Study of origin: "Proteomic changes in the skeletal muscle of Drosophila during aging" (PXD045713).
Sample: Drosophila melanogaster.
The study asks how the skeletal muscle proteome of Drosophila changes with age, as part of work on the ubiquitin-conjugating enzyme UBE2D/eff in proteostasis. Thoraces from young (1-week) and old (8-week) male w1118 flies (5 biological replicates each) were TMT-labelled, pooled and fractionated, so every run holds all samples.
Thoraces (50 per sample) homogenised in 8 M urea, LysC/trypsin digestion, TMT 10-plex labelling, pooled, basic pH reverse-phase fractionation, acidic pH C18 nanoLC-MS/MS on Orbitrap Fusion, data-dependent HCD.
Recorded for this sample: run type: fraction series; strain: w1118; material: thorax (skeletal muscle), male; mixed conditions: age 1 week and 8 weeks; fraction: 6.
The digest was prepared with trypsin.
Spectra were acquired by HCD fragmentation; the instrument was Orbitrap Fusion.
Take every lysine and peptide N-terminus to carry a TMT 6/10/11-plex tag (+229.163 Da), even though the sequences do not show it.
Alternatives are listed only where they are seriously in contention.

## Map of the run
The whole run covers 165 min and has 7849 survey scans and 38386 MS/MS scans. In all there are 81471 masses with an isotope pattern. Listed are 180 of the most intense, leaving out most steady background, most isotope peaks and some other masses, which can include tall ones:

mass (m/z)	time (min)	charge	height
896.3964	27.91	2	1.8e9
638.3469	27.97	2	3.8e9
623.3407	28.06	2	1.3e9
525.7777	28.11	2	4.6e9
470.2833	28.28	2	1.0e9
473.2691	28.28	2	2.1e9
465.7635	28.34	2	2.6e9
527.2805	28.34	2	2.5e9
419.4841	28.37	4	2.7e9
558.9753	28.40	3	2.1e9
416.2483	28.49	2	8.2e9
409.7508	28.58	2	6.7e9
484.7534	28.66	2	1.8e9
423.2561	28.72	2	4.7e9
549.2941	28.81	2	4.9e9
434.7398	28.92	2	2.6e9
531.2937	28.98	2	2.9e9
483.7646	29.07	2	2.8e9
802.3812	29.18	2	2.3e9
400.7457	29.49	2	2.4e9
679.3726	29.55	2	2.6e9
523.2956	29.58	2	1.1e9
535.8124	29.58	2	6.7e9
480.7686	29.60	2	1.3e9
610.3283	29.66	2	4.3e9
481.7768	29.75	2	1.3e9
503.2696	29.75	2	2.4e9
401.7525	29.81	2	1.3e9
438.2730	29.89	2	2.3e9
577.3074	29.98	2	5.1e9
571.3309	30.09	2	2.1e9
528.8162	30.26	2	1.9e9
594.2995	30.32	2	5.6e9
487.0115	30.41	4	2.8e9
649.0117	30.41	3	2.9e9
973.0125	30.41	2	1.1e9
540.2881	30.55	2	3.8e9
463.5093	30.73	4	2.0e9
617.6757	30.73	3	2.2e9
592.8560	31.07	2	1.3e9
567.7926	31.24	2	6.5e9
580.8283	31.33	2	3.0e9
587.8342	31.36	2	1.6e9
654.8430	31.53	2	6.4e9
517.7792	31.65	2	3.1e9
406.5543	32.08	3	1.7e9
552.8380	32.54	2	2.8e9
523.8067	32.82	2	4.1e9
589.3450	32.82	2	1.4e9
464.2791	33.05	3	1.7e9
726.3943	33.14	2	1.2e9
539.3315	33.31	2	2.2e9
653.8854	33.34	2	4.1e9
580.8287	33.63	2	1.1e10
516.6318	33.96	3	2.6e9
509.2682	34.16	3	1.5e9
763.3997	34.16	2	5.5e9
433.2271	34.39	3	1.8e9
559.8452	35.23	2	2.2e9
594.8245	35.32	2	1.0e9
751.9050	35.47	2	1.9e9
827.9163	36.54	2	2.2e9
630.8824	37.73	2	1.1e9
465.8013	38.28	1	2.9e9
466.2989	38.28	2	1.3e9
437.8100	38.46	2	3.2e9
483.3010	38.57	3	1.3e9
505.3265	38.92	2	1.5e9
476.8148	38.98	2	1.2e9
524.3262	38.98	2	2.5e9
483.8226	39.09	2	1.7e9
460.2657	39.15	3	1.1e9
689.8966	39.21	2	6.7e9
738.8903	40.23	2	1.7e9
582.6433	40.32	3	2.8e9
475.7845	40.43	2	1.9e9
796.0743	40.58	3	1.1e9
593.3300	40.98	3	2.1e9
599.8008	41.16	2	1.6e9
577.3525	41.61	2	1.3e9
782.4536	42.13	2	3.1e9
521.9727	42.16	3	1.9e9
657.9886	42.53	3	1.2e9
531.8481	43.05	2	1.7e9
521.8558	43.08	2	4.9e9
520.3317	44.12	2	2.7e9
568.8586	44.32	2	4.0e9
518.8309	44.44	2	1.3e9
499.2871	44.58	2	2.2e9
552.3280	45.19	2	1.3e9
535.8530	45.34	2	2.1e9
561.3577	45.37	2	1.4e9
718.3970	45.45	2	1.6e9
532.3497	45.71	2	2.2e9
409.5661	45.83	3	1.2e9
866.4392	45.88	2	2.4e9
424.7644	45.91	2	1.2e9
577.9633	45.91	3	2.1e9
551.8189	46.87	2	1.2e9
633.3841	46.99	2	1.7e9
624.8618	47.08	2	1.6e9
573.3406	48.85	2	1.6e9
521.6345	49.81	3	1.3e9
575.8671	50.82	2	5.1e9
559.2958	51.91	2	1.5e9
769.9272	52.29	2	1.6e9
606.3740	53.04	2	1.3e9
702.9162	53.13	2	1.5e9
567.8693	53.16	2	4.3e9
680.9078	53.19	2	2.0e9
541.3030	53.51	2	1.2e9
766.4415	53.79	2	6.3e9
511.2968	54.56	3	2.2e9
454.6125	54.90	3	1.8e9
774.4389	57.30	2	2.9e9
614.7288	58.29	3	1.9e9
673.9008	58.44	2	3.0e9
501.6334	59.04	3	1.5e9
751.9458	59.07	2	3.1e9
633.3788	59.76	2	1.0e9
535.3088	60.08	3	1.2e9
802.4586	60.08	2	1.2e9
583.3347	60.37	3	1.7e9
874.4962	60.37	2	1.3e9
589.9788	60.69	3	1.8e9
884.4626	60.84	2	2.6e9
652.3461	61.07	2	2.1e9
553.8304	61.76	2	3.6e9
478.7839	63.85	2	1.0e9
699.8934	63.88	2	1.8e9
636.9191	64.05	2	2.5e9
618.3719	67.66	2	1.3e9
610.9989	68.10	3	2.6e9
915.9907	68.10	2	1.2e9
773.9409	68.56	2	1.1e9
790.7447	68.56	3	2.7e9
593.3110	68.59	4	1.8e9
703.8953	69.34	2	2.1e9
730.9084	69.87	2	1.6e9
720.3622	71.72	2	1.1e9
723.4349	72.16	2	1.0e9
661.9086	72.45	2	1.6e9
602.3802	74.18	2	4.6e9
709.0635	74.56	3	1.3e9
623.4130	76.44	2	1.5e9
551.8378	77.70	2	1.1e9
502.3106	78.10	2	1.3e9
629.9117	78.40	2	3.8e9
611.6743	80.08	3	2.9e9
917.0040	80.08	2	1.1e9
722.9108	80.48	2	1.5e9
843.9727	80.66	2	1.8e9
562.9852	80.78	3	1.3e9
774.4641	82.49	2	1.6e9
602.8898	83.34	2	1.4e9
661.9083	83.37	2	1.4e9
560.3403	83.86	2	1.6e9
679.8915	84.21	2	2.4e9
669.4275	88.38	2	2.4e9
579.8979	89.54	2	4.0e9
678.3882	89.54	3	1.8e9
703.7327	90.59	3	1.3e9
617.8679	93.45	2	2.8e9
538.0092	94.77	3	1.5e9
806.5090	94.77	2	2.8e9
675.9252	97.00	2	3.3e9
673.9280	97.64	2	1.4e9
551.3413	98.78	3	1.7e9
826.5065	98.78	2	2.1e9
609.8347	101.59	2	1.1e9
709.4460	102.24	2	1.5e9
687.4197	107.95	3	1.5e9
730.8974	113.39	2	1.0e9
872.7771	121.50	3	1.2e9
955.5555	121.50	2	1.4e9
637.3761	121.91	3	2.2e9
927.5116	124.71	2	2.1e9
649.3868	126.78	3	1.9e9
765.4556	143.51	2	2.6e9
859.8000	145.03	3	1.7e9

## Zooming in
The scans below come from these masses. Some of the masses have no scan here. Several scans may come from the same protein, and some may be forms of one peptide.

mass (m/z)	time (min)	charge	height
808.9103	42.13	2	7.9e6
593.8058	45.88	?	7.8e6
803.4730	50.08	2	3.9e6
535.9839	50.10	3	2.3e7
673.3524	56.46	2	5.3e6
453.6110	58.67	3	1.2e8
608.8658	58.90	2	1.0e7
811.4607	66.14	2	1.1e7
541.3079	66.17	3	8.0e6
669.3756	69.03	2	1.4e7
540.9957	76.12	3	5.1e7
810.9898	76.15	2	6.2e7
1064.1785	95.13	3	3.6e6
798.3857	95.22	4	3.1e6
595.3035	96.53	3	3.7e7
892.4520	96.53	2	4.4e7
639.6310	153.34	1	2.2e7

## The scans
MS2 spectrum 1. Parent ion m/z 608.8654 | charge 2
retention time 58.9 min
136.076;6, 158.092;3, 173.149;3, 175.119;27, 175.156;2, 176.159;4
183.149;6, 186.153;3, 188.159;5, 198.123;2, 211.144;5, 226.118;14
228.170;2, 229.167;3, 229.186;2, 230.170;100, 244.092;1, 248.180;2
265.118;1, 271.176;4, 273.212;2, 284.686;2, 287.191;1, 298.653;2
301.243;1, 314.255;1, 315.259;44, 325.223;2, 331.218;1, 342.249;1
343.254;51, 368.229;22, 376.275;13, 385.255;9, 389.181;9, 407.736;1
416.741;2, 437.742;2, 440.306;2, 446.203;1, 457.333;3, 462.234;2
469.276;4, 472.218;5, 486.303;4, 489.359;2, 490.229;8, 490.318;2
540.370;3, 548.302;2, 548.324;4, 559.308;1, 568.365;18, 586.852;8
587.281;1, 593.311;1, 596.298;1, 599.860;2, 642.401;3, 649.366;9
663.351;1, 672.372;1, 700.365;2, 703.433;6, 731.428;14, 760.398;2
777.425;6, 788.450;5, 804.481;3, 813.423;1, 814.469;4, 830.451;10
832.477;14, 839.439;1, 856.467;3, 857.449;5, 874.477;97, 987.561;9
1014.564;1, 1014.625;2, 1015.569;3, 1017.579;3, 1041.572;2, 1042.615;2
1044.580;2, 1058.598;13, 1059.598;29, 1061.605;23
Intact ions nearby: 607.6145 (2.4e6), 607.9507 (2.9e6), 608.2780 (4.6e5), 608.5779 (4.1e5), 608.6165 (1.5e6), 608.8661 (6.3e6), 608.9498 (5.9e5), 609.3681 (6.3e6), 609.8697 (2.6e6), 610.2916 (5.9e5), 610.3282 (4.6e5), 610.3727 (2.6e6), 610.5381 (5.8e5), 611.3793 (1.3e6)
Peptide call: LPQYTPLR
Reliability: confident
Alternative assignments: none close
Source protein: Rabconnectin-3B, isoform A (Rbcn-3B, Q9W543)
Matched peaks: 230.170 (cleaved tag), 874.477 (y7), 343.254 (b1), 315.259 (a1), 175.119 (y1), 368.229 (y3-NH3), 568.365 (b3), 832.477 (b5), 226.118 (internal PQ), 731.428 (b4), 649.366 (y5), 389.181 (internal PQY), 385.255 (y3), 490.229 (internal PQYT), 136.076 (immonium Y), 777.425 (y6), 183.149 (internal PL-CO), 703.433 (a4), 211.144 (internal PL), 857.449 (y7-NH3), 486.303 (y4), 271.176 (y2-NH3), 814.469 (b5-H2O), 469.276 (y4-NH3), 804.481 (a5), 158.092 (y1-NH3), 856.467 (y7-H2O), 540.370 (a3), 437.742 (y7(2+)), 760.398 (y6-NH3), 599.860 (precursor-H2O(2+)), 198.123 (internal PQ-CO), 1042.615 (b7), 440.306 (b2), 700.365 (internal PQYTPL), 587.281 (internal PQYTP), 265.118 (internal YT)

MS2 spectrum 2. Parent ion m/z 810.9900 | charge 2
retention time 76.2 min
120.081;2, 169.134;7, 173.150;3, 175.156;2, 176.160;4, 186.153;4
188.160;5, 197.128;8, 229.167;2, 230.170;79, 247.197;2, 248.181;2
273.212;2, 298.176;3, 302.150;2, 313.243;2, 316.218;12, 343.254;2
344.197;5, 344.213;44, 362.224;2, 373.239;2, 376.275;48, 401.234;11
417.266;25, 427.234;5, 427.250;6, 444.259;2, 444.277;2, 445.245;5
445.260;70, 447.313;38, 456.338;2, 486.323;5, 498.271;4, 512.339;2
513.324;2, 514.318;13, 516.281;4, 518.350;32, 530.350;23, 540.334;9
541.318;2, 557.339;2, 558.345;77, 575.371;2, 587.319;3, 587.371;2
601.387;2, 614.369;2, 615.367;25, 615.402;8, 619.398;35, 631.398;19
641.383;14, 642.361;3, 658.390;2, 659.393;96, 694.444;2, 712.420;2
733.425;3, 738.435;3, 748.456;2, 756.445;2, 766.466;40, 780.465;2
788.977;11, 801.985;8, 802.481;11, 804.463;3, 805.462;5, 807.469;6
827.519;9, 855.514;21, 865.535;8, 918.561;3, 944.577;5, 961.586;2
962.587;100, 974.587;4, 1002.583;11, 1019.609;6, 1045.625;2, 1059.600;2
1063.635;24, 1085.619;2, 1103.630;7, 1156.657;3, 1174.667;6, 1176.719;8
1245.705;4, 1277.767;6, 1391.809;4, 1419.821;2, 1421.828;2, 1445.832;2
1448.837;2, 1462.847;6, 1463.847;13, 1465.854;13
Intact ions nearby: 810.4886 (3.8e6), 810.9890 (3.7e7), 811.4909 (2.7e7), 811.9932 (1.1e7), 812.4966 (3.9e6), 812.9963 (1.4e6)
Peptide call: NTLTPVFTAAK
Reliability: confident
Alternative assignments: none close
Source protein: Cytochrome P450 9b2 (Cyp9b2, Q9V4I1)
Matched peaks: 962.587 (y7), 659.393 (b4), 230.170 (cleaved tag), 558.345 (b3), 445.260 (b2), 376.275 (y1), 344.213 (b1), 766.466 (y5), 447.313 (y2), 619.398 (y4), 518.350 (y3), 417.266 (a2), 1063.635 (y8), 530.350 (a3), 855.514 (b6), 631.398 (a4), 641.383 (b4-H2O), 316.218 (a1), 802.481 (precursor-NH3(2+)), 1002.583 (b7), 540.334 (b3-H2O), 827.519 (a6), 1176.719 (y9), 801.985 (precursor-H2O(2+)), 865.535 (y6), 197.128 (internal PV), 1103.630 (b8), 169.134 (internal PV-CO), 427.250 (b2-H2O), 1277.767 (y10), 1174.667 (b9), 344.197 (internal PVF), 445.245 (internal TPVF), 944.577 (y7-H2O), 516.281 (internal PVFTA), 1245.705 (b10), 974.587 (a7), 298.176 (internal TPV), 587.319 (internal PVFTAA), 738.435 (b5-H2O), 642.361 (b4-NH3), 1156.657 (b9-H2O), 541.318 (b3-NH3), 1085.619 (b8-H2O), 120.081 (immonium F), 1045.625 (y8-H2O), 756.445 (b5), 748.456 (y5-H2O), 601.387 (y4-H2O)

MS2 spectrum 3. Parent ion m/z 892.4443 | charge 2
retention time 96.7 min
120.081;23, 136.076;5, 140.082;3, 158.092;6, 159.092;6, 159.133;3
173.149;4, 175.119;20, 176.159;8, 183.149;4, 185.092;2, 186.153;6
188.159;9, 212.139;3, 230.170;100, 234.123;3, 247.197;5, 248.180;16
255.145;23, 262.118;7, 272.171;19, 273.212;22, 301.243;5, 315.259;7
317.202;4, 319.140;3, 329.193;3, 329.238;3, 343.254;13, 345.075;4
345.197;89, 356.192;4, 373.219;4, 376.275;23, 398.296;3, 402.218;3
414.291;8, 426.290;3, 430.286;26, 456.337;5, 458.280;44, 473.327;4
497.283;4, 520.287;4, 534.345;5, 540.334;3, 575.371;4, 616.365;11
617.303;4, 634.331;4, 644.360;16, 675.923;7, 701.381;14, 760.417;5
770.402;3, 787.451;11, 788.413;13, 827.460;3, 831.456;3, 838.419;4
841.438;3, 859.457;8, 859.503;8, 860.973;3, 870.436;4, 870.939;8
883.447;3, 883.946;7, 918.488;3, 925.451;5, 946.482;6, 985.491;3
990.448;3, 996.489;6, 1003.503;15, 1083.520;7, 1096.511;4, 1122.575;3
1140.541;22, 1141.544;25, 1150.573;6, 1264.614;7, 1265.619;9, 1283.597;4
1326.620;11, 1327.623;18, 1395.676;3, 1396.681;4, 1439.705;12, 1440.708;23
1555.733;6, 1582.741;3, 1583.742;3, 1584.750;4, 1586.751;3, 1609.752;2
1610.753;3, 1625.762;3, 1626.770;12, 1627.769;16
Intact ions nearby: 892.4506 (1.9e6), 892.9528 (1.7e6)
Peptide call: DLWGSASGFNFTPR
Reliability: fairly confident
Alternative assignments: none close
Source protein: Cytochrome P450 9b2 (Cyp9b2, Q9V4I1)
Matched peaks: 230.170 (cleaved tag), 345.197 (b1), 458.280 (b2), 430.286 (a2), 1141.544 (y11+i), 120.081 (immonium F), 255.145 (y2-NH3), 1140.541 (y11), 175.119 (y1), 272.171 (y2), 644.360 (b3), 1003.503 (b8), 701.381 (b4), 788.413 (b5), 1439.705 (y13), 616.365 (a3), 1326.620 (y12), 1265.619 (b10+i), 859.457 (b6), 1264.614 (b10), 262.118 (internal FN), 1083.520 (y10), 158.092 (y1-NH3), 996.489 (y9), 946.482 (b7), 159.092 (immonium W), 1150.573 (b9), 760.417 (a5), 925.451 (y8), 317.202 (a1), 520.287 (y4), 617.303 (y5-NH3), 838.419 (y7), 373.219 (y3), 356.192 (y3-NH3), 634.331 (y5), 883.447 (precursor-H2O(2+)), 770.402 (b5-H2O), 234.123 (internal FN-CO), 831.456 (a6), 918.488 (a7), 1122.575 (a9), 841.438 (b6-H2O), 985.491 (b8-H2O), 319.140 (internal GFN)

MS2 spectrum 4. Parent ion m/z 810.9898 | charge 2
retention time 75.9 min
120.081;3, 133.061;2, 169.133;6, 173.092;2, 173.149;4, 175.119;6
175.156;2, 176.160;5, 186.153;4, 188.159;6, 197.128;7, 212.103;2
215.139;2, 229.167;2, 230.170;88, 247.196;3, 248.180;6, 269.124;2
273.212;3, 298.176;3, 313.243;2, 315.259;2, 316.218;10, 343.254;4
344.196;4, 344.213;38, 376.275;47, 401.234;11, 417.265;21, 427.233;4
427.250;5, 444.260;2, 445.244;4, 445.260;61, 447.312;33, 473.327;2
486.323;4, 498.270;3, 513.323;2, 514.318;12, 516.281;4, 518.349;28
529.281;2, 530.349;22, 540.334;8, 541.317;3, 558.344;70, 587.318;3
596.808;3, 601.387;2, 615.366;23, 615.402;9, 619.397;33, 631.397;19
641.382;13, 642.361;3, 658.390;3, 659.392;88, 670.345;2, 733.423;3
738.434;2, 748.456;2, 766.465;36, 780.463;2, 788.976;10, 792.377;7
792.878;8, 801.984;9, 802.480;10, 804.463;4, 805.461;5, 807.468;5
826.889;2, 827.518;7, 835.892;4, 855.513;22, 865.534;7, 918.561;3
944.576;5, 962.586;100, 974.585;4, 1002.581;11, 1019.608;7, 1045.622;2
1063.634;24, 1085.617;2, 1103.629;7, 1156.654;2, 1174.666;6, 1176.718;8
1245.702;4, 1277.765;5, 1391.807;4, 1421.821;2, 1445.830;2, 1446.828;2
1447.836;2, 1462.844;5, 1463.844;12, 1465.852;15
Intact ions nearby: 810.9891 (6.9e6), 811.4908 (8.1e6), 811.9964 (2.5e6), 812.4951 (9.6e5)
Same precursor as scan 2 and at about the same time. The peaks in common include that scan's y3, y4, y5, y6, y7, y8, y9 and y10.
Peptide call: NTLTPVFTAAK
Reliability: confident
Alternative assignments: none close
Source protein: Cytochrome P450 9b2 (Cyp9b2, Q9V4I1)
Matched peaks: 962.586 (y7), 659.392 (b4), 230.170 (cleaved tag), 558.344 (b3), 445.260 (b2), 376.275 (y1), 344.213 (b1), 766.465 (y5), 619.397 (y4), 447.312 (y2), 518.349 (y3), 1063.634 (y8), 530.349 (a3), 855.513 (b6), 417.265 (a2), 631.397 (a4), 641.382 (b4-H2O), 1002.581 (b7), 316.218 (a1), 802.480 (precursor-NH3(2+)), 801.984 (precursor-H2O(2+)), 540.334 (b3-H2O), 1176.718 (y9), 865.534 (y6), 827.518 (a6), 197.128 (internal PV), 1103.629 (b8), 169.133 (internal PV-CO), 1174.666 (b9), 1277.765 (y10), 427.250 (b2-H2O), 944.576 (y7-H2O), 344.196 (internal PVF), 445.244 (internal TPVF), 974.585 (a7), 1245.702 (b10), 516.281 (internal PVFTA), 298.176 (internal TPV), 642.361 (b4-NH3), 587.318 (internal PVFTAA), 120.081 (immonium F), 541.317 (b3-NH3), 738.434 (b5-H2O), 1085.617 (b8-H2O), 1156.654 (b9-H2O), 173.092 (internal TA), 1045.622 (y8-H2O), 215.139 (internal TL), 601.387 (y4-H2O), 748.456 (y5-H2O)

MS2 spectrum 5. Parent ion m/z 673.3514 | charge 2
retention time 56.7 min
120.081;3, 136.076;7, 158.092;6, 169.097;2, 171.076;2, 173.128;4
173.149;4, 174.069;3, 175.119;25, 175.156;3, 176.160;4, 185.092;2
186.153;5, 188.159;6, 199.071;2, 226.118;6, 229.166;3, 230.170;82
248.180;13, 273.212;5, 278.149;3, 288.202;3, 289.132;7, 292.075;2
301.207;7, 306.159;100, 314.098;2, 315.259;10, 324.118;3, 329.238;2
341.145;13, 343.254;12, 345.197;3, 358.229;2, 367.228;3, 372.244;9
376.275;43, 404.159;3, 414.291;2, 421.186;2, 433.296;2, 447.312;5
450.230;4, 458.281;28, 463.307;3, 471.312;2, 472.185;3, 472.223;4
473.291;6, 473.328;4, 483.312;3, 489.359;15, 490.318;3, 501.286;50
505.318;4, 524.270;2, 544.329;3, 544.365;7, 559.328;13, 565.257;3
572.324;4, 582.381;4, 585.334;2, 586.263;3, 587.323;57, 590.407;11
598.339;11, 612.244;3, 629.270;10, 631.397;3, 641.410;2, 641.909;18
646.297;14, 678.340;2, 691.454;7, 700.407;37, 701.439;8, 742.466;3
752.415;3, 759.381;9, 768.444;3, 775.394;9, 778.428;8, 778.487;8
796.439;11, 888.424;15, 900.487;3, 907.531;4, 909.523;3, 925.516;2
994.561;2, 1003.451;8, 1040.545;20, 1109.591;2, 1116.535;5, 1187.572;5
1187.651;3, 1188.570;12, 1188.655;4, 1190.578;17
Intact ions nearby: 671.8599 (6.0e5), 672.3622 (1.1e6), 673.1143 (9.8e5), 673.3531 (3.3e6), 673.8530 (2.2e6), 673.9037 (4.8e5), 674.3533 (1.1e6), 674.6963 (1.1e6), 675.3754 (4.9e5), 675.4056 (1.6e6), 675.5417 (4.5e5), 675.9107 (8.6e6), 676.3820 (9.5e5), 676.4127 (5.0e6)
Peptide call: LDEIPQDMR
Reliability: confident
Alternative assignments: none close
Source protein: Elongation factor G, mitochondrial (mEFG1, Q9VM33)
Matched peaks: 306.159 (y2), 230.170 (cleaved tag), 587.323 (b3), 700.407 (b4), 458.281 (b2), 175.119 (y1), 1040.545 (b7), 888.424 (y7), 646.297 (y5), 559.328 (a3), 341.145 (internal PQD), 343.254 (b1), 315.259 (a1), 629.270 (y5-NH3), 759.381 (y6), 1003.451 (y8), 289.132 (y2-NH3), 158.092 (y1-NH3), 226.118 (internal PQ), 472.185 (internal PQDM), 404.159 (y3-NH3), 421.186 (y3), 925.516 (b6)

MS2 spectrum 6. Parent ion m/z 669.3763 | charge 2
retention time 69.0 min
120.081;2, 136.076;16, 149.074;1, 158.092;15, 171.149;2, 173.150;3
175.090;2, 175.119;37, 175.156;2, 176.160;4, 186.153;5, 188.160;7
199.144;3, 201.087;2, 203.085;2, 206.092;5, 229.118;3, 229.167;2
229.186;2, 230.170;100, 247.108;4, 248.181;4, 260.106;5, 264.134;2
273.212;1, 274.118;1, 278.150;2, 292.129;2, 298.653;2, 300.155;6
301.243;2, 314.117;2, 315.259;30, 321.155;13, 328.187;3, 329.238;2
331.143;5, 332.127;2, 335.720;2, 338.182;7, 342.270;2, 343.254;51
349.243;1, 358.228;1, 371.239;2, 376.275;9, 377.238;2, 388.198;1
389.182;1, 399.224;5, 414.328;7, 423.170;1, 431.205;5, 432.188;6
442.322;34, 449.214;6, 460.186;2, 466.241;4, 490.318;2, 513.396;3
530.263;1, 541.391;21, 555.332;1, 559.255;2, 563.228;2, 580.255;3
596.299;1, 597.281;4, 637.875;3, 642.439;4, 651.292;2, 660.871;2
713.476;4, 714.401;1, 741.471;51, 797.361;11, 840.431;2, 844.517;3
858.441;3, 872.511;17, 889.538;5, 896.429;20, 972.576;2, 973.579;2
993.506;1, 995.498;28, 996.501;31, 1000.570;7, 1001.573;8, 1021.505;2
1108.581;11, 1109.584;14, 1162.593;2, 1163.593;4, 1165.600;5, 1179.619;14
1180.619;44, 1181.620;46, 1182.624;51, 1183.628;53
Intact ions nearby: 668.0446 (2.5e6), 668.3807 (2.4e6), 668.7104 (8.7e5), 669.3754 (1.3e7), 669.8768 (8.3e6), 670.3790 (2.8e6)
Peptide call: LVVEAMQYR
Reliability: confident
Alternative assignments: none close
Source protein: Cytochrome P450 9b2 (Cyp9b2, Q9V4I1)
Matched peaks: 230.170 (cleaved tag), 343.254 (b1), 741.471 (b5), 175.119 (y1), 442.322 (b2), 996.501 (y8+i), 315.259 (a1), 995.498 (y8), 541.391 (b3), 896.429 (y7), 872.511 (b6), 136.076 (immonium Y), 158.092 (y1-NH3), 321.155 (y2-NH3), 797.361 (y6), 1001.573 (b7+i), 1000.570 (b7), 414.328 (a2), 338.182 (y2), 449.214 (y3-NH3), 300.155 (internal VEA), 260.106 (internal MQ), 399.224 (internal VVEA), 331.143 (internal AMQ), 466.241 (y3), 597.281 (y4), 713.476 (a5), 229.118 (internal VE), 328.187 (internal VVE), 513.396 (a3), 199.144 (internal VV), 844.517 (a6), 580.255 (y4-NH3), 171.149 (internal VV-CO), 203.085 (internal AM), 201.087 (internal EA), 973.579 (a7+i), 264.134 (internal QY-CO), 972.576 (a7), 460.186 (internal EAMQ), 292.129 (internal QY), 651.292 (y5-NH3), 332.127 (internal EAM), 314.117 (internal EAM-H2O), 175.090 (internal AM-CO), 423.170 (internal MQY)

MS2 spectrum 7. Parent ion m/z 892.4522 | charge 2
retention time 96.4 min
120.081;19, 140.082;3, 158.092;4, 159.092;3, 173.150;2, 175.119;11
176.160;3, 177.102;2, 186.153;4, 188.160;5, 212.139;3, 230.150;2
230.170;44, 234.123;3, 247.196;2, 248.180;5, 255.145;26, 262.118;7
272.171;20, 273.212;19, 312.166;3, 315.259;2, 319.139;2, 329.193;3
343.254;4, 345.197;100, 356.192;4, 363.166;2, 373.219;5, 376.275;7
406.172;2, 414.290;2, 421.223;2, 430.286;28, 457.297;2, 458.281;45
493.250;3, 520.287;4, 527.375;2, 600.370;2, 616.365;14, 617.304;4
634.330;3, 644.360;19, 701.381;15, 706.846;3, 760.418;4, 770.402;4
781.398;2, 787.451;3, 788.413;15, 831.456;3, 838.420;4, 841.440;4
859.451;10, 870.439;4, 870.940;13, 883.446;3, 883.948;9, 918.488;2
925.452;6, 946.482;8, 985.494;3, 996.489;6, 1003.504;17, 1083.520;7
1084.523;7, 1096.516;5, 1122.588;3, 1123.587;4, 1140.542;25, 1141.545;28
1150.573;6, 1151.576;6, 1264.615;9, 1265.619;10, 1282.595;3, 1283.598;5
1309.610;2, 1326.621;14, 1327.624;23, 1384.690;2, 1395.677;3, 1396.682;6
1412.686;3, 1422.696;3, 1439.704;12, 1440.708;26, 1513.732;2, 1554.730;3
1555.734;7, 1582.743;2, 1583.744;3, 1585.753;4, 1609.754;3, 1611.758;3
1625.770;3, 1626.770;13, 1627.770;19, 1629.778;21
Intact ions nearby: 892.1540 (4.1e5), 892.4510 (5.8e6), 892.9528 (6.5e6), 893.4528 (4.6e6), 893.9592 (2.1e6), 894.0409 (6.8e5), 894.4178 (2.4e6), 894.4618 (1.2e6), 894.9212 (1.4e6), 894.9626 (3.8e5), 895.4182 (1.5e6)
The same precursor as scan 3 and at about the same time. Shared peaks include that scan's y5, y7, y8, y9, y10, y11, y12 and y13.
Peptide call: DLWGSASGFNFTPR
Reliability: confident
Alternative assignments: none close
Source protein: Cytochrome P450 9b2 (Cyp9b2, Q9V4I1)
Matched peaks: 345.197 (b1), 458.281 (b2), 230.170 (cleaved tag), 1141.545 (y11+i), 430.286 (a2), 255.145 (y2-NH3), 1140.542 (y11), 272.171 (y2), 644.360 (b3), 120.081 (immonium F), 1003.504 (b8), 701.381 (b4), 788.413 (b5), 1326.621 (y12), 616.365 (a3), 1439.704 (y13), 175.119 (y1), 859.451 (b6), 1265.619 (b10+i), 1264.615 (b10), 946.482 (b7), 1084.523 (y10+i), 1083.520 (y10), 262.118 (internal FN), 1151.576 (b9+i), 1150.573 (b9), 925.452 (y8), 996.489 (y9), 373.219 (y3), 158.092 (y1-NH3), 760.418 (a5), 356.192 (y3-NH3), 617.304 (y5-NH3), 520.287 (y4), 838.420 (y7), 770.402 (b5-H2O), 841.440 (b6-H2O), 985.494 (b8-H2O), 159.092 (immonium W), 634.330 (y5), 831.456 (a6), 883.446 (precursor-H2O(2+)), 234.123 (internal FN-CO), 918.488 (a7), 406.172 (internal SGFN), 363.166 (internal NFT), 319.139 (internal GFN), 781.398 (y6)

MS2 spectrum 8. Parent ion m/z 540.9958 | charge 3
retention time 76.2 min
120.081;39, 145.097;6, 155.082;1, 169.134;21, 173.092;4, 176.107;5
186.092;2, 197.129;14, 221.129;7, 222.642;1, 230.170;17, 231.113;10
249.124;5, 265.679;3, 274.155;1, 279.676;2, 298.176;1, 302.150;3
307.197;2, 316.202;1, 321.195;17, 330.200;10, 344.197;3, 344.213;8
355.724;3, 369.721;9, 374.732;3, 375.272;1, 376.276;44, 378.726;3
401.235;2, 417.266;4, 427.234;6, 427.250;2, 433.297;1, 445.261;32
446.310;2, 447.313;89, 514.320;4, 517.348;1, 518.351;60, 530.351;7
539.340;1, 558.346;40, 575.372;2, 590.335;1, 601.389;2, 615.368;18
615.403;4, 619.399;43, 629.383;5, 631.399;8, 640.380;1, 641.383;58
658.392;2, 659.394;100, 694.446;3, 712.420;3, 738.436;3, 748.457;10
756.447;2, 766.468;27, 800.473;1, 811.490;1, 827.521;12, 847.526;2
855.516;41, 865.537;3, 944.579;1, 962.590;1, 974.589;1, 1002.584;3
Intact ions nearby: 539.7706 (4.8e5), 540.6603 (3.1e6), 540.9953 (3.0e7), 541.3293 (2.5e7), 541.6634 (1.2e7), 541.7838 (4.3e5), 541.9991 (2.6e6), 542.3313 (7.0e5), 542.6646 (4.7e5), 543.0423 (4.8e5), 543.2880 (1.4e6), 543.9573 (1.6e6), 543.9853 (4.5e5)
The same neutral mass as scan 2, at another charge and at about the same time. Recurring here: scan 2's b7, y1, y2, y3, y4, y5, y6 and y7.
Peptide call: NTLTPVFTAAK
Reliability: confident
Alternative assignments: none close
Source protein: Cytochrome P450 9b2 (Cyp9b2, Q9V4I1)
Matched peaks: 659.394 (b4), 447.313 (y2), 518.351 (y3), 641.383 (b4-H2O), 376.276 (y1), 619.399 (y4), 855.516 (b6), 558.346 (b3), 120.081 (immonium F), 445.261 (b2), 766.468 (y5), 169.134 (internal PV-CO), 230.170 (cleaved tag), 197.129 (internal PV), 827.521 (a6), 231.113 (internal FT-H2O), 748.457 (y5-H2O), 631.399 (a4), 344.213 (b1), 530.351 (a3), 221.129 (internal FT-CO), 145.097 (internal TA-CO), 249.124 (internal FT), 417.266 (a2), 173.092 (internal TA), 738.436 (b5-H2O), 1002.584 (b7), 374.732 (y5-H2O(2+)), 344.197 (internal PVF), 865.537 (y6), 756.447 (b5), 601.389 (y4-H2O), 847.526 (y6-H2O), 427.250 (b2-H2O), 944.579 (y7-H2O), 962.590 (y7), 974.589 (a7), 298.176 (internal TPV), 155.082 (internal TA-H2O)

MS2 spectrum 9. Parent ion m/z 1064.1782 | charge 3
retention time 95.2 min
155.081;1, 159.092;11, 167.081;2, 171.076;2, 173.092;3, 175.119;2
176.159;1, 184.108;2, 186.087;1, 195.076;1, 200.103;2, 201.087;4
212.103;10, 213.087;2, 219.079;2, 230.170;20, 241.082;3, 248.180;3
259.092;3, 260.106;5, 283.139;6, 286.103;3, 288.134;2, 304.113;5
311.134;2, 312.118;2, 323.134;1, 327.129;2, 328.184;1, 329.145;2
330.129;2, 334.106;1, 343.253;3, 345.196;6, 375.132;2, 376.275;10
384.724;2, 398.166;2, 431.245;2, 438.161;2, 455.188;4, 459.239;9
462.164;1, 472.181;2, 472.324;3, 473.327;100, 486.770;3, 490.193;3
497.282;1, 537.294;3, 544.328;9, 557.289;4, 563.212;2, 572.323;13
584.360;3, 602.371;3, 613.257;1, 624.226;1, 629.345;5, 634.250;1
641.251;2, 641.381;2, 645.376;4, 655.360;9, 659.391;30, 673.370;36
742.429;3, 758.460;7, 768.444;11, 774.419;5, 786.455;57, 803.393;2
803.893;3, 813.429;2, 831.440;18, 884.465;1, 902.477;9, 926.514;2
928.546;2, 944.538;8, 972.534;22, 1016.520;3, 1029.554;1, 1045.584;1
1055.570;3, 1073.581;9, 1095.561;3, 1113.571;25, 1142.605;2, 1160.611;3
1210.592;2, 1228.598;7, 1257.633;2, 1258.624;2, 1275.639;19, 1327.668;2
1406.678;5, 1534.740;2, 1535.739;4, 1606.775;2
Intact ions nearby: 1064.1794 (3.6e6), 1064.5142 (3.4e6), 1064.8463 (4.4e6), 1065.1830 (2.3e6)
Peptide call: DNLTLWTSDMQAEEVDPNAGDGEPK
Reliability: confident
Alternative assignments: none close
Source protein: 14-3-3 protein epsilon (14-3-3epsilon, P92177)
Matched peaks: 473.327 (y2), 786.455 (b5), 673.370 (b4), 659.391 (y4), 1113.571 (y9), 972.534 (b6), 230.170 (cleaved tag), 1275.639 (b9), 831.440 (y6), 572.323 (b3), 159.092 (immonium W), 768.444 (b5-H2O), 376.275 (y1), 212.103 (internal PN), 655.360 (b4-H2O), 459.239 (b2), 1073.581 (b7), 902.477 (y7), 544.328 (a3), 944.538 (a6), 1228.598 (y10), 758.460 (a5), 345.196 (b1), 283.139 (internal PNA), 774.419 (y5), 304.113 (internal TSD), 260.106 (internal MQ), 1406.678 (b10), 201.087 (internal AE), 455.188 (internal PNAGD), 557.289 (y9(2+)), 1535.739 (b11+i), 645.376 (a4), 1016.520 (y8), 490.193 (internal WTSD), 259.092 (internal EE), 1095.561 (y9-H2O), 241.082 (internal EE-H2O), 584.360 (y3-H2O), 1160.611 (b8), 286.103 (internal TSD-H2O), 1055.570 (b7-H2O), 602.371 (y3), 173.092 (internal AE-CO), 1534.740 (b11), 329.145 (internal QAE), 213.087 (internal DP), 398.166 (internal DPNA), 1142.605 (b8-H2O), 641.381 (y4-H2O), 330.129 (internal AEE), 1258.624 (b9-NH3), 184.108 (internal PN-CO), 200.103 (internal QA), 327.129 (internal DPN), 375.132 (internal DMQ), 431.245 (a2), 312.118 (internal AEE-H2O), 288.134 (internal WT), 813.429 (y6-H2O), 1257.633 (b9-H2O), 1210.592 (y10-H2O), 1327.668 (y11), 311.134 (internal QAE-H2O), 1045.584 (a7), 186.087 (internal NA), 462.164 (internal SDMQ), 334.106 (internal SDM), 884.465 (y7-H2O)

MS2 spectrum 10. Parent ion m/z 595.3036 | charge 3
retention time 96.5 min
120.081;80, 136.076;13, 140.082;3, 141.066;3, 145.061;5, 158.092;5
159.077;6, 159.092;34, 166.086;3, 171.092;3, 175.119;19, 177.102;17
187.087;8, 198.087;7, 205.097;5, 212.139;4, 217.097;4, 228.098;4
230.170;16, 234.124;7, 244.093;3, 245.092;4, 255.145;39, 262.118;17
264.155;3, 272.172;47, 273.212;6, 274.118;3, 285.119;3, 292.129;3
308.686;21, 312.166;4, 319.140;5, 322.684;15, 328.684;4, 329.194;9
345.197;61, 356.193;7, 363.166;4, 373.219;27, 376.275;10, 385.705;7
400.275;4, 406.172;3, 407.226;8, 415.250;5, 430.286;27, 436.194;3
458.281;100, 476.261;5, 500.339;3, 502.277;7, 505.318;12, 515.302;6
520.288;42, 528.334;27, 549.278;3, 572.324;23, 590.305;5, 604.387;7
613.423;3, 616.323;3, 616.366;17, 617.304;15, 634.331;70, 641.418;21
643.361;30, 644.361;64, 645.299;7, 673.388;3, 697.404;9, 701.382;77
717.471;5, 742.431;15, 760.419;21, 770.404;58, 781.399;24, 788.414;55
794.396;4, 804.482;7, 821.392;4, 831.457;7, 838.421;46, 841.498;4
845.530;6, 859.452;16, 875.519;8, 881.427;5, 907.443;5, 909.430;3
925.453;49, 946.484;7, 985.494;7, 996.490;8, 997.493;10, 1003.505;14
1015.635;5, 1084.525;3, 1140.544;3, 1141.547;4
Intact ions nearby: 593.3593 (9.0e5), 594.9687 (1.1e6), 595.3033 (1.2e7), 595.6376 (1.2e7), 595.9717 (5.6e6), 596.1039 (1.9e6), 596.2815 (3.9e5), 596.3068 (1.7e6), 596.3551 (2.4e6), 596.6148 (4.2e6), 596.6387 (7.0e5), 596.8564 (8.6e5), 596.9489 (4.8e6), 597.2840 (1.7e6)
The same neutral mass as scan 7, at another charge and at about the same time. Shared peaks include that scan's y3, y4, y5, y6, y7, y8, y9 and y11.
Peptide call: DLWGSASGFNFTPR
Reliability: confident
Alternative assignments: none close
Source protein: Cytochrome P450 9b2 (Cyp9b2, Q9V4I1)
Matched peaks: 458.281 (b2), 120.081 (immonium F), 701.382 (b4), 634.331 (y5), 644.361 (b3), 345.197 (b1), 770.404 (b5-H2O), 788.414 (b5), 925.453 (y8), 272.172 (y2), 838.421 (y7), 520.288 (y4), 255.145 (y2-NH3), 159.092 (immonium W), 373.219 (y3), 430.286 (a2), 781.399 (y6), 760.419 (a5), 175.119 (y1), 262.118 (internal FN), 177.102 (internal GF-CO), 616.366 (a3), 230.170 (cleaved tag), 859.452 (b6), 617.304 (y5-NH3), 1003.505 (b8), 997.493 (y9+i), 996.490 (y9), 985.494 (b8-H2O), 946.484 (b7), 831.457 (a6), 502.277 (y4-H2O), 234.124 (internal FN-CO), 356.193 (y3-NH3), 159.077 (internal SA), 145.061 (internal GS), 158.092 (y1-NH3), 319.140 (internal GFN), 205.097 (internal GF), 907.443 (y8-H2O), 821.392 (y7-NH3), 1141.547 (y11+i), 363.166 (internal NFT), 141.066 (internal SA-H2O), 406.172 (internal SGFN), 673.388 (a4), 292.129 (internal SGF), 616.323 (y5-H2O), 274.118 (internal SGF-H2O), 1140.544 (y11)

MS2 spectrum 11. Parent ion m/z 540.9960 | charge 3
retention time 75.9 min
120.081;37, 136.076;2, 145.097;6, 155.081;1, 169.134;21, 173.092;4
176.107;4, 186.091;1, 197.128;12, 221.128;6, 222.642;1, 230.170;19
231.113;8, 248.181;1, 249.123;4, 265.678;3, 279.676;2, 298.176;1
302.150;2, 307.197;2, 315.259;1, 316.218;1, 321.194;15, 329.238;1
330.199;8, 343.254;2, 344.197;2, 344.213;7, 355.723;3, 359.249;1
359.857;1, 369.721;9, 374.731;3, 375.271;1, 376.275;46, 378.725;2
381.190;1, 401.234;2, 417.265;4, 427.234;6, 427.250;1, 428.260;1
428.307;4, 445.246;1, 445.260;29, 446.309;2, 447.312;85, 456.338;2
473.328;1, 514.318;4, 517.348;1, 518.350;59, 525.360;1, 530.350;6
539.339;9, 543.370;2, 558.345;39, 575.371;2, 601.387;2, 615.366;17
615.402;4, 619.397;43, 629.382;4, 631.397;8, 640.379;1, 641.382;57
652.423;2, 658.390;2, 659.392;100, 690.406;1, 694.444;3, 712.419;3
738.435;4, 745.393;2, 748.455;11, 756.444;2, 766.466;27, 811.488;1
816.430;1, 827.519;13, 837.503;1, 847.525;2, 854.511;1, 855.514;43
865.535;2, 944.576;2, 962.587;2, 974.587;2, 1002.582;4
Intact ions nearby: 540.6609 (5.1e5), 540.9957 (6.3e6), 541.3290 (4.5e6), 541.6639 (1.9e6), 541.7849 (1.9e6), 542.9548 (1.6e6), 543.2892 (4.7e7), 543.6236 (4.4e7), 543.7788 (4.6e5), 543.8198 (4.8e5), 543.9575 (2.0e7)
The same precursor as scan 8 and at about the same time. Shared peaks include scan 8's b7, y1, y2, y3, y4, y5, y6 and y7.
Peptide call: NTLTPVFTAAK
Reliability: confident
Alternative assignments: none close
Source protein: Cytochrome P450 9b2 (Cyp9b2, Q9V4I1)
Matched peaks: 659.392 (b4), 447.312 (y2), 518.350 (y3), 641.382 (b4-H2O), 376.275 (y1), 855.514 (b6), 619.397 (y4), 558.345 (b3), 120.081 (immonium F), 445.260 (b2), 766.466 (y5), 169.134 (internal PV-CO), 230.170 (cleaved tag), 827.519 (a6), 197.128 (internal PV), 748.455 (y5-H2O), 231.113 (internal FT-H2O), 631.397 (a4), 344.213 (b1), 221.128 (internal FT-CO), 530.350 (a3), 145.097 (internal TA-CO), 173.092 (internal TA), 249.123 (internal FT), 417.265 (a2), 1002.582 (b7), 738.435 (b5-H2O), 374.731 (y5-H2O(2+)), 756.444 (b5), 601.387 (y4-H2O), 865.535 (y6), 344.197 (internal PVF), 847.525 (y6-H2O), 974.587 (a7), 962.587 (y7), 944.576 (y7-H2O), 427.250 (b2-H2O), 298.176 (internal TPV), 445.246 (internal TPVF), 359.249 (y1-NH3), 837.503 (b6-H2O), 155.081 (internal TA-H2O), 316.218 (a1)

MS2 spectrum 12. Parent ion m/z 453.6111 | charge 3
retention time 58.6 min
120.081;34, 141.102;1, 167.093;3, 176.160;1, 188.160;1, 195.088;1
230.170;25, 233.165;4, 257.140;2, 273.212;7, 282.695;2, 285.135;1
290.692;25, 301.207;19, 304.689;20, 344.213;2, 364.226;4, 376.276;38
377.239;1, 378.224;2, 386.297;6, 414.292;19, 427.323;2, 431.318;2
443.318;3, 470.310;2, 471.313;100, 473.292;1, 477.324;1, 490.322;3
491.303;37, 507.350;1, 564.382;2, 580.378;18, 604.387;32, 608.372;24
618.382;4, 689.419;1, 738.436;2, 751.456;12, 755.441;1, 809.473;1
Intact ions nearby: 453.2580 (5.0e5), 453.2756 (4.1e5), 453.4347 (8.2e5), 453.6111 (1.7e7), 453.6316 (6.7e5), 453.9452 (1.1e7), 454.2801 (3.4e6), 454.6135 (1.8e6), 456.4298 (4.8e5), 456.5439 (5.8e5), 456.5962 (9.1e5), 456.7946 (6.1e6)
Peptide call: QLHFDIK
Reliability: doubtful
Alternative assignments: QLHFIDK (doubtful)
Source protein: Biorientation defective 1, isoform E (BOD1, A0A0B4KHZ9), if the peptide is right
Matched peaks for the leading candidate: 471.313 (b2), 376.276 (y1), 120.081 (immonium F), 604.387 (y3), 230.170 (cleaved tag), 608.372 (b3), 304.689 (b3(2+)), 580.378 (a3), 751.456 (y4), 443.318 (a2), 257.140 (internal HF-CO), 378.224 (b4(2+)), 755.441 (b4), 285.135 (internal HF)

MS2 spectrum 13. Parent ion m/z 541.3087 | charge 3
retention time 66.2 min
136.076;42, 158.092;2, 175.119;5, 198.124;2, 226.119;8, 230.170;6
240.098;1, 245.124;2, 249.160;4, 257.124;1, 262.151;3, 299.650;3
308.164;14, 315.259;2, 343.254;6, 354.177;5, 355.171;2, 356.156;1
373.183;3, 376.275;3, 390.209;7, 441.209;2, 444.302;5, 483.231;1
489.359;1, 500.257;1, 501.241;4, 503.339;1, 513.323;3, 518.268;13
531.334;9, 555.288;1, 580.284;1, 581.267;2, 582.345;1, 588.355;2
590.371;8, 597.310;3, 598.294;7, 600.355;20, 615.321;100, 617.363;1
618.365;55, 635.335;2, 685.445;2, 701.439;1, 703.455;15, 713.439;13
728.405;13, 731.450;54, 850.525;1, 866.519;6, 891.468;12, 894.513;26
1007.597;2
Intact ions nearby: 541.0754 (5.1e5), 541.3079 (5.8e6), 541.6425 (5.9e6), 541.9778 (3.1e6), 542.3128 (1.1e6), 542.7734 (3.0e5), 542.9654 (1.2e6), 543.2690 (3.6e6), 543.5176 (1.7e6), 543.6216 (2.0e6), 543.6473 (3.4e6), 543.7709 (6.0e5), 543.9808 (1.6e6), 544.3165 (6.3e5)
Peptide call: LTSSIYLPQQSR
Reliability: confident
Alternative assignments: none close
Source protein: Rabconnectin-3B, isoform A (Rbcn-3B, Q9W543)
Matched peaks: 615.321 (y5), 618.365 (b4), 731.450 (b5), 136.076 (immonium Y), 894.513 (b6), 600.355 (b4-H2O), 703.455 (a5), 308.164 (y5(2+)), 713.439 (b5-H2O), 728.405 (y6), 518.268 (y4), 891.468 (y7), 531.334 (b3), 590.371 (a4), 226.119 (internal PQ), 598.294 (y5-NH3), 390.209 (y3), 343.254 (b1), 866.519 (a6), 230.170 (cleaved tag), 175.119 (y1), 444.302 (b2), 354.177 (internal PQQ), 501.241 (y4-NH3), 513.323 (b3-H2O), 373.183 (y3-NH3), 299.650 (y5-NH3(2+)), 597.310 (y5-H2O), 262.151 (y2), 315.259 (a1), 158.092 (y1-NH3), 198.124 (internal PQ-CO), 441.209 (internal PQQS), 245.124 (y2-NH3), 1007.597 (b7), 500.257 (y4-H2O), 503.339 (a3), 257.124 (internal QQ)

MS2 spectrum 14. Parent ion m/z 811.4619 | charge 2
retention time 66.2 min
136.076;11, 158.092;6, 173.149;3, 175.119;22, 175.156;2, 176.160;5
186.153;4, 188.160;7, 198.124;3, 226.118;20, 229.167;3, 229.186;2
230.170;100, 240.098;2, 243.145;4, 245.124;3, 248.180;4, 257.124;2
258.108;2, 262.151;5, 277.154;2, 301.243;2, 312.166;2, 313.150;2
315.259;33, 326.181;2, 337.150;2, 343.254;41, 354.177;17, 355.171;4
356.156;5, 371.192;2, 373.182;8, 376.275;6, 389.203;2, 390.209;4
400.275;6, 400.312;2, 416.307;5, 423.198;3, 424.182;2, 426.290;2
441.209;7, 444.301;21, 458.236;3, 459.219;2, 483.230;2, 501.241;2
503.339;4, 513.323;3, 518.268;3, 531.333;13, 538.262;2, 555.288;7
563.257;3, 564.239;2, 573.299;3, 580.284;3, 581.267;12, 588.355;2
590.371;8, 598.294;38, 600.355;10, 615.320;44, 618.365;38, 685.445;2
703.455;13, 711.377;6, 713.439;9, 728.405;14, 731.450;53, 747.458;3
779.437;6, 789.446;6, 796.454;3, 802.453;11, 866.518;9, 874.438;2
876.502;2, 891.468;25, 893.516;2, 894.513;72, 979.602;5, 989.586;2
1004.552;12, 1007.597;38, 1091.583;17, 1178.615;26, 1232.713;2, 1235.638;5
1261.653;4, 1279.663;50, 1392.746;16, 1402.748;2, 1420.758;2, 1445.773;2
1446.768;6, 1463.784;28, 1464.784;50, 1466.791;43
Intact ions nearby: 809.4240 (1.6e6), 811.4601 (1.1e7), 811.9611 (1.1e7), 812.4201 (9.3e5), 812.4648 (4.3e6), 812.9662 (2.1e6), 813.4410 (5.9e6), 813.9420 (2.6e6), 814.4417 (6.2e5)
Same neutral mass as scan 13, at another charge and at about the same time. Recurring here: scan 13's b7, y1, y2, y3, y4, y5, y6 and y7.
Peptide call: LTSSIYLPQQSR
Reliability: confident
Alternative assignments: none close
Source protein: Rabconnectin-3B, isoform A (Rbcn-3B, Q9W543)
Matched peaks: 230.170 (cleaved tag), 894.513 (b6), 731.450 (b5), 1279.663 (y11), 615.320 (y5), 343.254 (b1), 1007.597 (b7), 618.365 (b4), 598.294 (y5-NH3), 315.259 (a1), 1178.615 (y10), 891.468 (y7), 175.119 (y1), 444.301 (b2), 226.118 (internal PQ), 354.177 (internal PQQ), 1091.583 (y9), 728.405 (y6), 703.455 (a5), 531.333 (b3), 1004.552 (y8), 802.453 (precursor-H2O(2+)), 136.076 (immonium Y), 600.355 (b4-H2O), 866.518 (a6), 713.439 (b5-H2O), 590.371 (a4), 373.182 (y3-NH3), 441.209 (internal PQQS), 711.377 (y6-NH3), 158.092 (y1-NH3), 262.151 (y2), 979.602 (a7), 416.307 (a2), 390.209 (y3), 503.339 (a3), 1261.653 (y11-H2O), 198.124 (internal PQ-CO), 245.124 (y2-NH3), 513.323 (b3-H2O), 518.268 (y4), 876.502 (b6-H2O), 501.241 (y4-NH3), 874.438 (y7-NH3), 389.203 (internal TSSI), 257.124 (internal QQ), 426.290 (b2-H2O), 277.154 (internal IY), 1232.713 (b9), 989.586 (b7-H2O)

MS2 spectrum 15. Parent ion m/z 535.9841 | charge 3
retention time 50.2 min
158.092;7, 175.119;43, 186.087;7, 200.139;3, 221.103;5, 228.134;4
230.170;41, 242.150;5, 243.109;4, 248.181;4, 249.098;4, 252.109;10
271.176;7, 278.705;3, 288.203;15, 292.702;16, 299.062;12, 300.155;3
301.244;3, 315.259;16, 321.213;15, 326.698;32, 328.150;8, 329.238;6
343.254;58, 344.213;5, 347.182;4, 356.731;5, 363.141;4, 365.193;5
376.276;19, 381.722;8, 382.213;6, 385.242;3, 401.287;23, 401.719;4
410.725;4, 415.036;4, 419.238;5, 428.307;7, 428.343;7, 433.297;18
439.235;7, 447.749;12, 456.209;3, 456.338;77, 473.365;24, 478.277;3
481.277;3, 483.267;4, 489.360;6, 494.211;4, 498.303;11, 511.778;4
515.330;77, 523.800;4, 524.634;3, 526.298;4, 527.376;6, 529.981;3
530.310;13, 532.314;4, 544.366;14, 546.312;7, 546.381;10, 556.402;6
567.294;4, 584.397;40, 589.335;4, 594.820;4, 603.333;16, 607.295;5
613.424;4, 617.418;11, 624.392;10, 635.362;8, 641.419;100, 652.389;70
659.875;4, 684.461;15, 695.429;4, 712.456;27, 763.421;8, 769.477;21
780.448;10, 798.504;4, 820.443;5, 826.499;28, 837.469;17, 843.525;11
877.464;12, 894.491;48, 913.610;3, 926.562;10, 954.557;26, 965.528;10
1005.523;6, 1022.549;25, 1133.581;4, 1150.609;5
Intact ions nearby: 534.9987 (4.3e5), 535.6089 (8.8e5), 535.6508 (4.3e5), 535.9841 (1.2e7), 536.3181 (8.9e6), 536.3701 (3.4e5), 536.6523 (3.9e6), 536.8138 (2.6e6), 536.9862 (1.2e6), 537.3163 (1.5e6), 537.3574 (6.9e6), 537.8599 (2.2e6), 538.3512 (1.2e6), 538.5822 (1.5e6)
Peptide call: LLQGAGGQHNLLR
Reliability: confident
Alternative assignments: none close
Source protein: Rabconnectin-3B, isoform A (Rbcn-3B, Q9W543)
Matched peaks: 641.419 (b4), 456.338 (b2), 515.330 (y4), 652.389 (y5), 343.254 (b1), 894.491 (y8), 175.119 (y1), 230.170 (cleaved tag), 584.397 (b3), 326.698 (y5(2+)), 826.499 (b7), 712.456 (b5), 954.557 (b8), 1022.549 (y10), 401.287 (y3), 769.477 (b6), 837.469 (y7), 315.259 (a1), 603.333 (b10(2+)), 288.203 (y2), 684.461 (a5), 530.310 (precursor-NH3(3+)), 877.464 (y8-NH3), 447.749 (y8(2+)), 498.303 (y4-NH3), 926.562 (a8), 624.392 (b4-NH3), 252.109 (internal HN), 780.448 (y6), 965.528 (y9), 763.421 (y6-NH3), 635.362 (y5-NH3), 439.235 (y8-NH3(2+)), 186.087 (internal QG), 428.343 (a2), 546.312 (b9(2+)), 271.176 (y2-NH3), 158.092 (y1-NH3), 556.402 (a3), 382.213 (y6-NH3(2+)), 1005.523 (y10-NH3), 365.193 (internal HNL), 820.443 (y7-NH3), 419.238 (y7(2+)), 242.150 (internal LQ), 1150.609 (y11), 567.294 (y11-NH3(2+)), 511.778 (y10(2+)), 228.134 (internal NL), 594.820 (b10-NH3(2+)), 613.424 (a4), 1133.581 (y11-NH3), 243.109 (internal GGQ), 798.504 (a7), 659.875 (b11(2+)), 483.267 (y9(2+)), 695.429 (b5-NH3), 410.725 (y7-NH3(2+)), 478.277 (internal HNLL), 529.981 (precursor-H2O(3+)), 200.139 (internal NL-CO)

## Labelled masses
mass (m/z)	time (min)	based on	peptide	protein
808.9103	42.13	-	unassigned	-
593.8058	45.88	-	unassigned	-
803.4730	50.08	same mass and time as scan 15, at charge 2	LLQGAGGQHNLLR	Rbcn-3B
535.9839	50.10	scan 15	LLQGAGGQHNLLR	Rbcn-3B
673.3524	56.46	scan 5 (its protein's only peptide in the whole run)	LDEIPQDMR	mEFG1 (rests on one peptide)
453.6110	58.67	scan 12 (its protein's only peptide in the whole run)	QLHFDIK (only a guess)	BOD1, if the peptide is right (rests on one peptide)
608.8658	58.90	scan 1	LPQYTPLR	Rbcn-3B
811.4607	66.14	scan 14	LTSSIYLPQQSR	Rbcn-3B
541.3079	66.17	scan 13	LTSSIYLPQQSR	Rbcn-3B
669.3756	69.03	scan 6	LVVEAMQYR	Cyp9b2
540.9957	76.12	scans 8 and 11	NTLTPVFTAAK	Cyp9b2
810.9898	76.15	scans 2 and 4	NTLTPVFTAAK	Cyp9b2
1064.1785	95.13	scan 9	DNLTLWTSDMQAEEVDPNAGDGEPK	14-3-3epsilon
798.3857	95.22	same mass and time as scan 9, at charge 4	DNLTLWTSDMQAEEVDPNAGDGEPK	14-3-3epsilon
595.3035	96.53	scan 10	DLWGSASGFNFTPR	Cyp9b2
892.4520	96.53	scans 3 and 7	DLWGSASGFNFTPR	Cyp9b2
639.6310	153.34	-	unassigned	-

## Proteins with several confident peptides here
- Scans 1, 13, 14 and 15: 3 peptides of Rabconnectin-3B, isoform A (Rbcn-3B, Q9W543). These scans cover residues 325-337, 406-417 and 1233-1240 of its 1525 residues.
- Scans 2, 3, 4, 6, 7, 8, 10 and 11: 3 peptides of Cytochrome P450 9b2 (Cyp9b2, Q9V4I1). These scans cover residues 132-142, 256-264 and 481-494 of its 505 residues.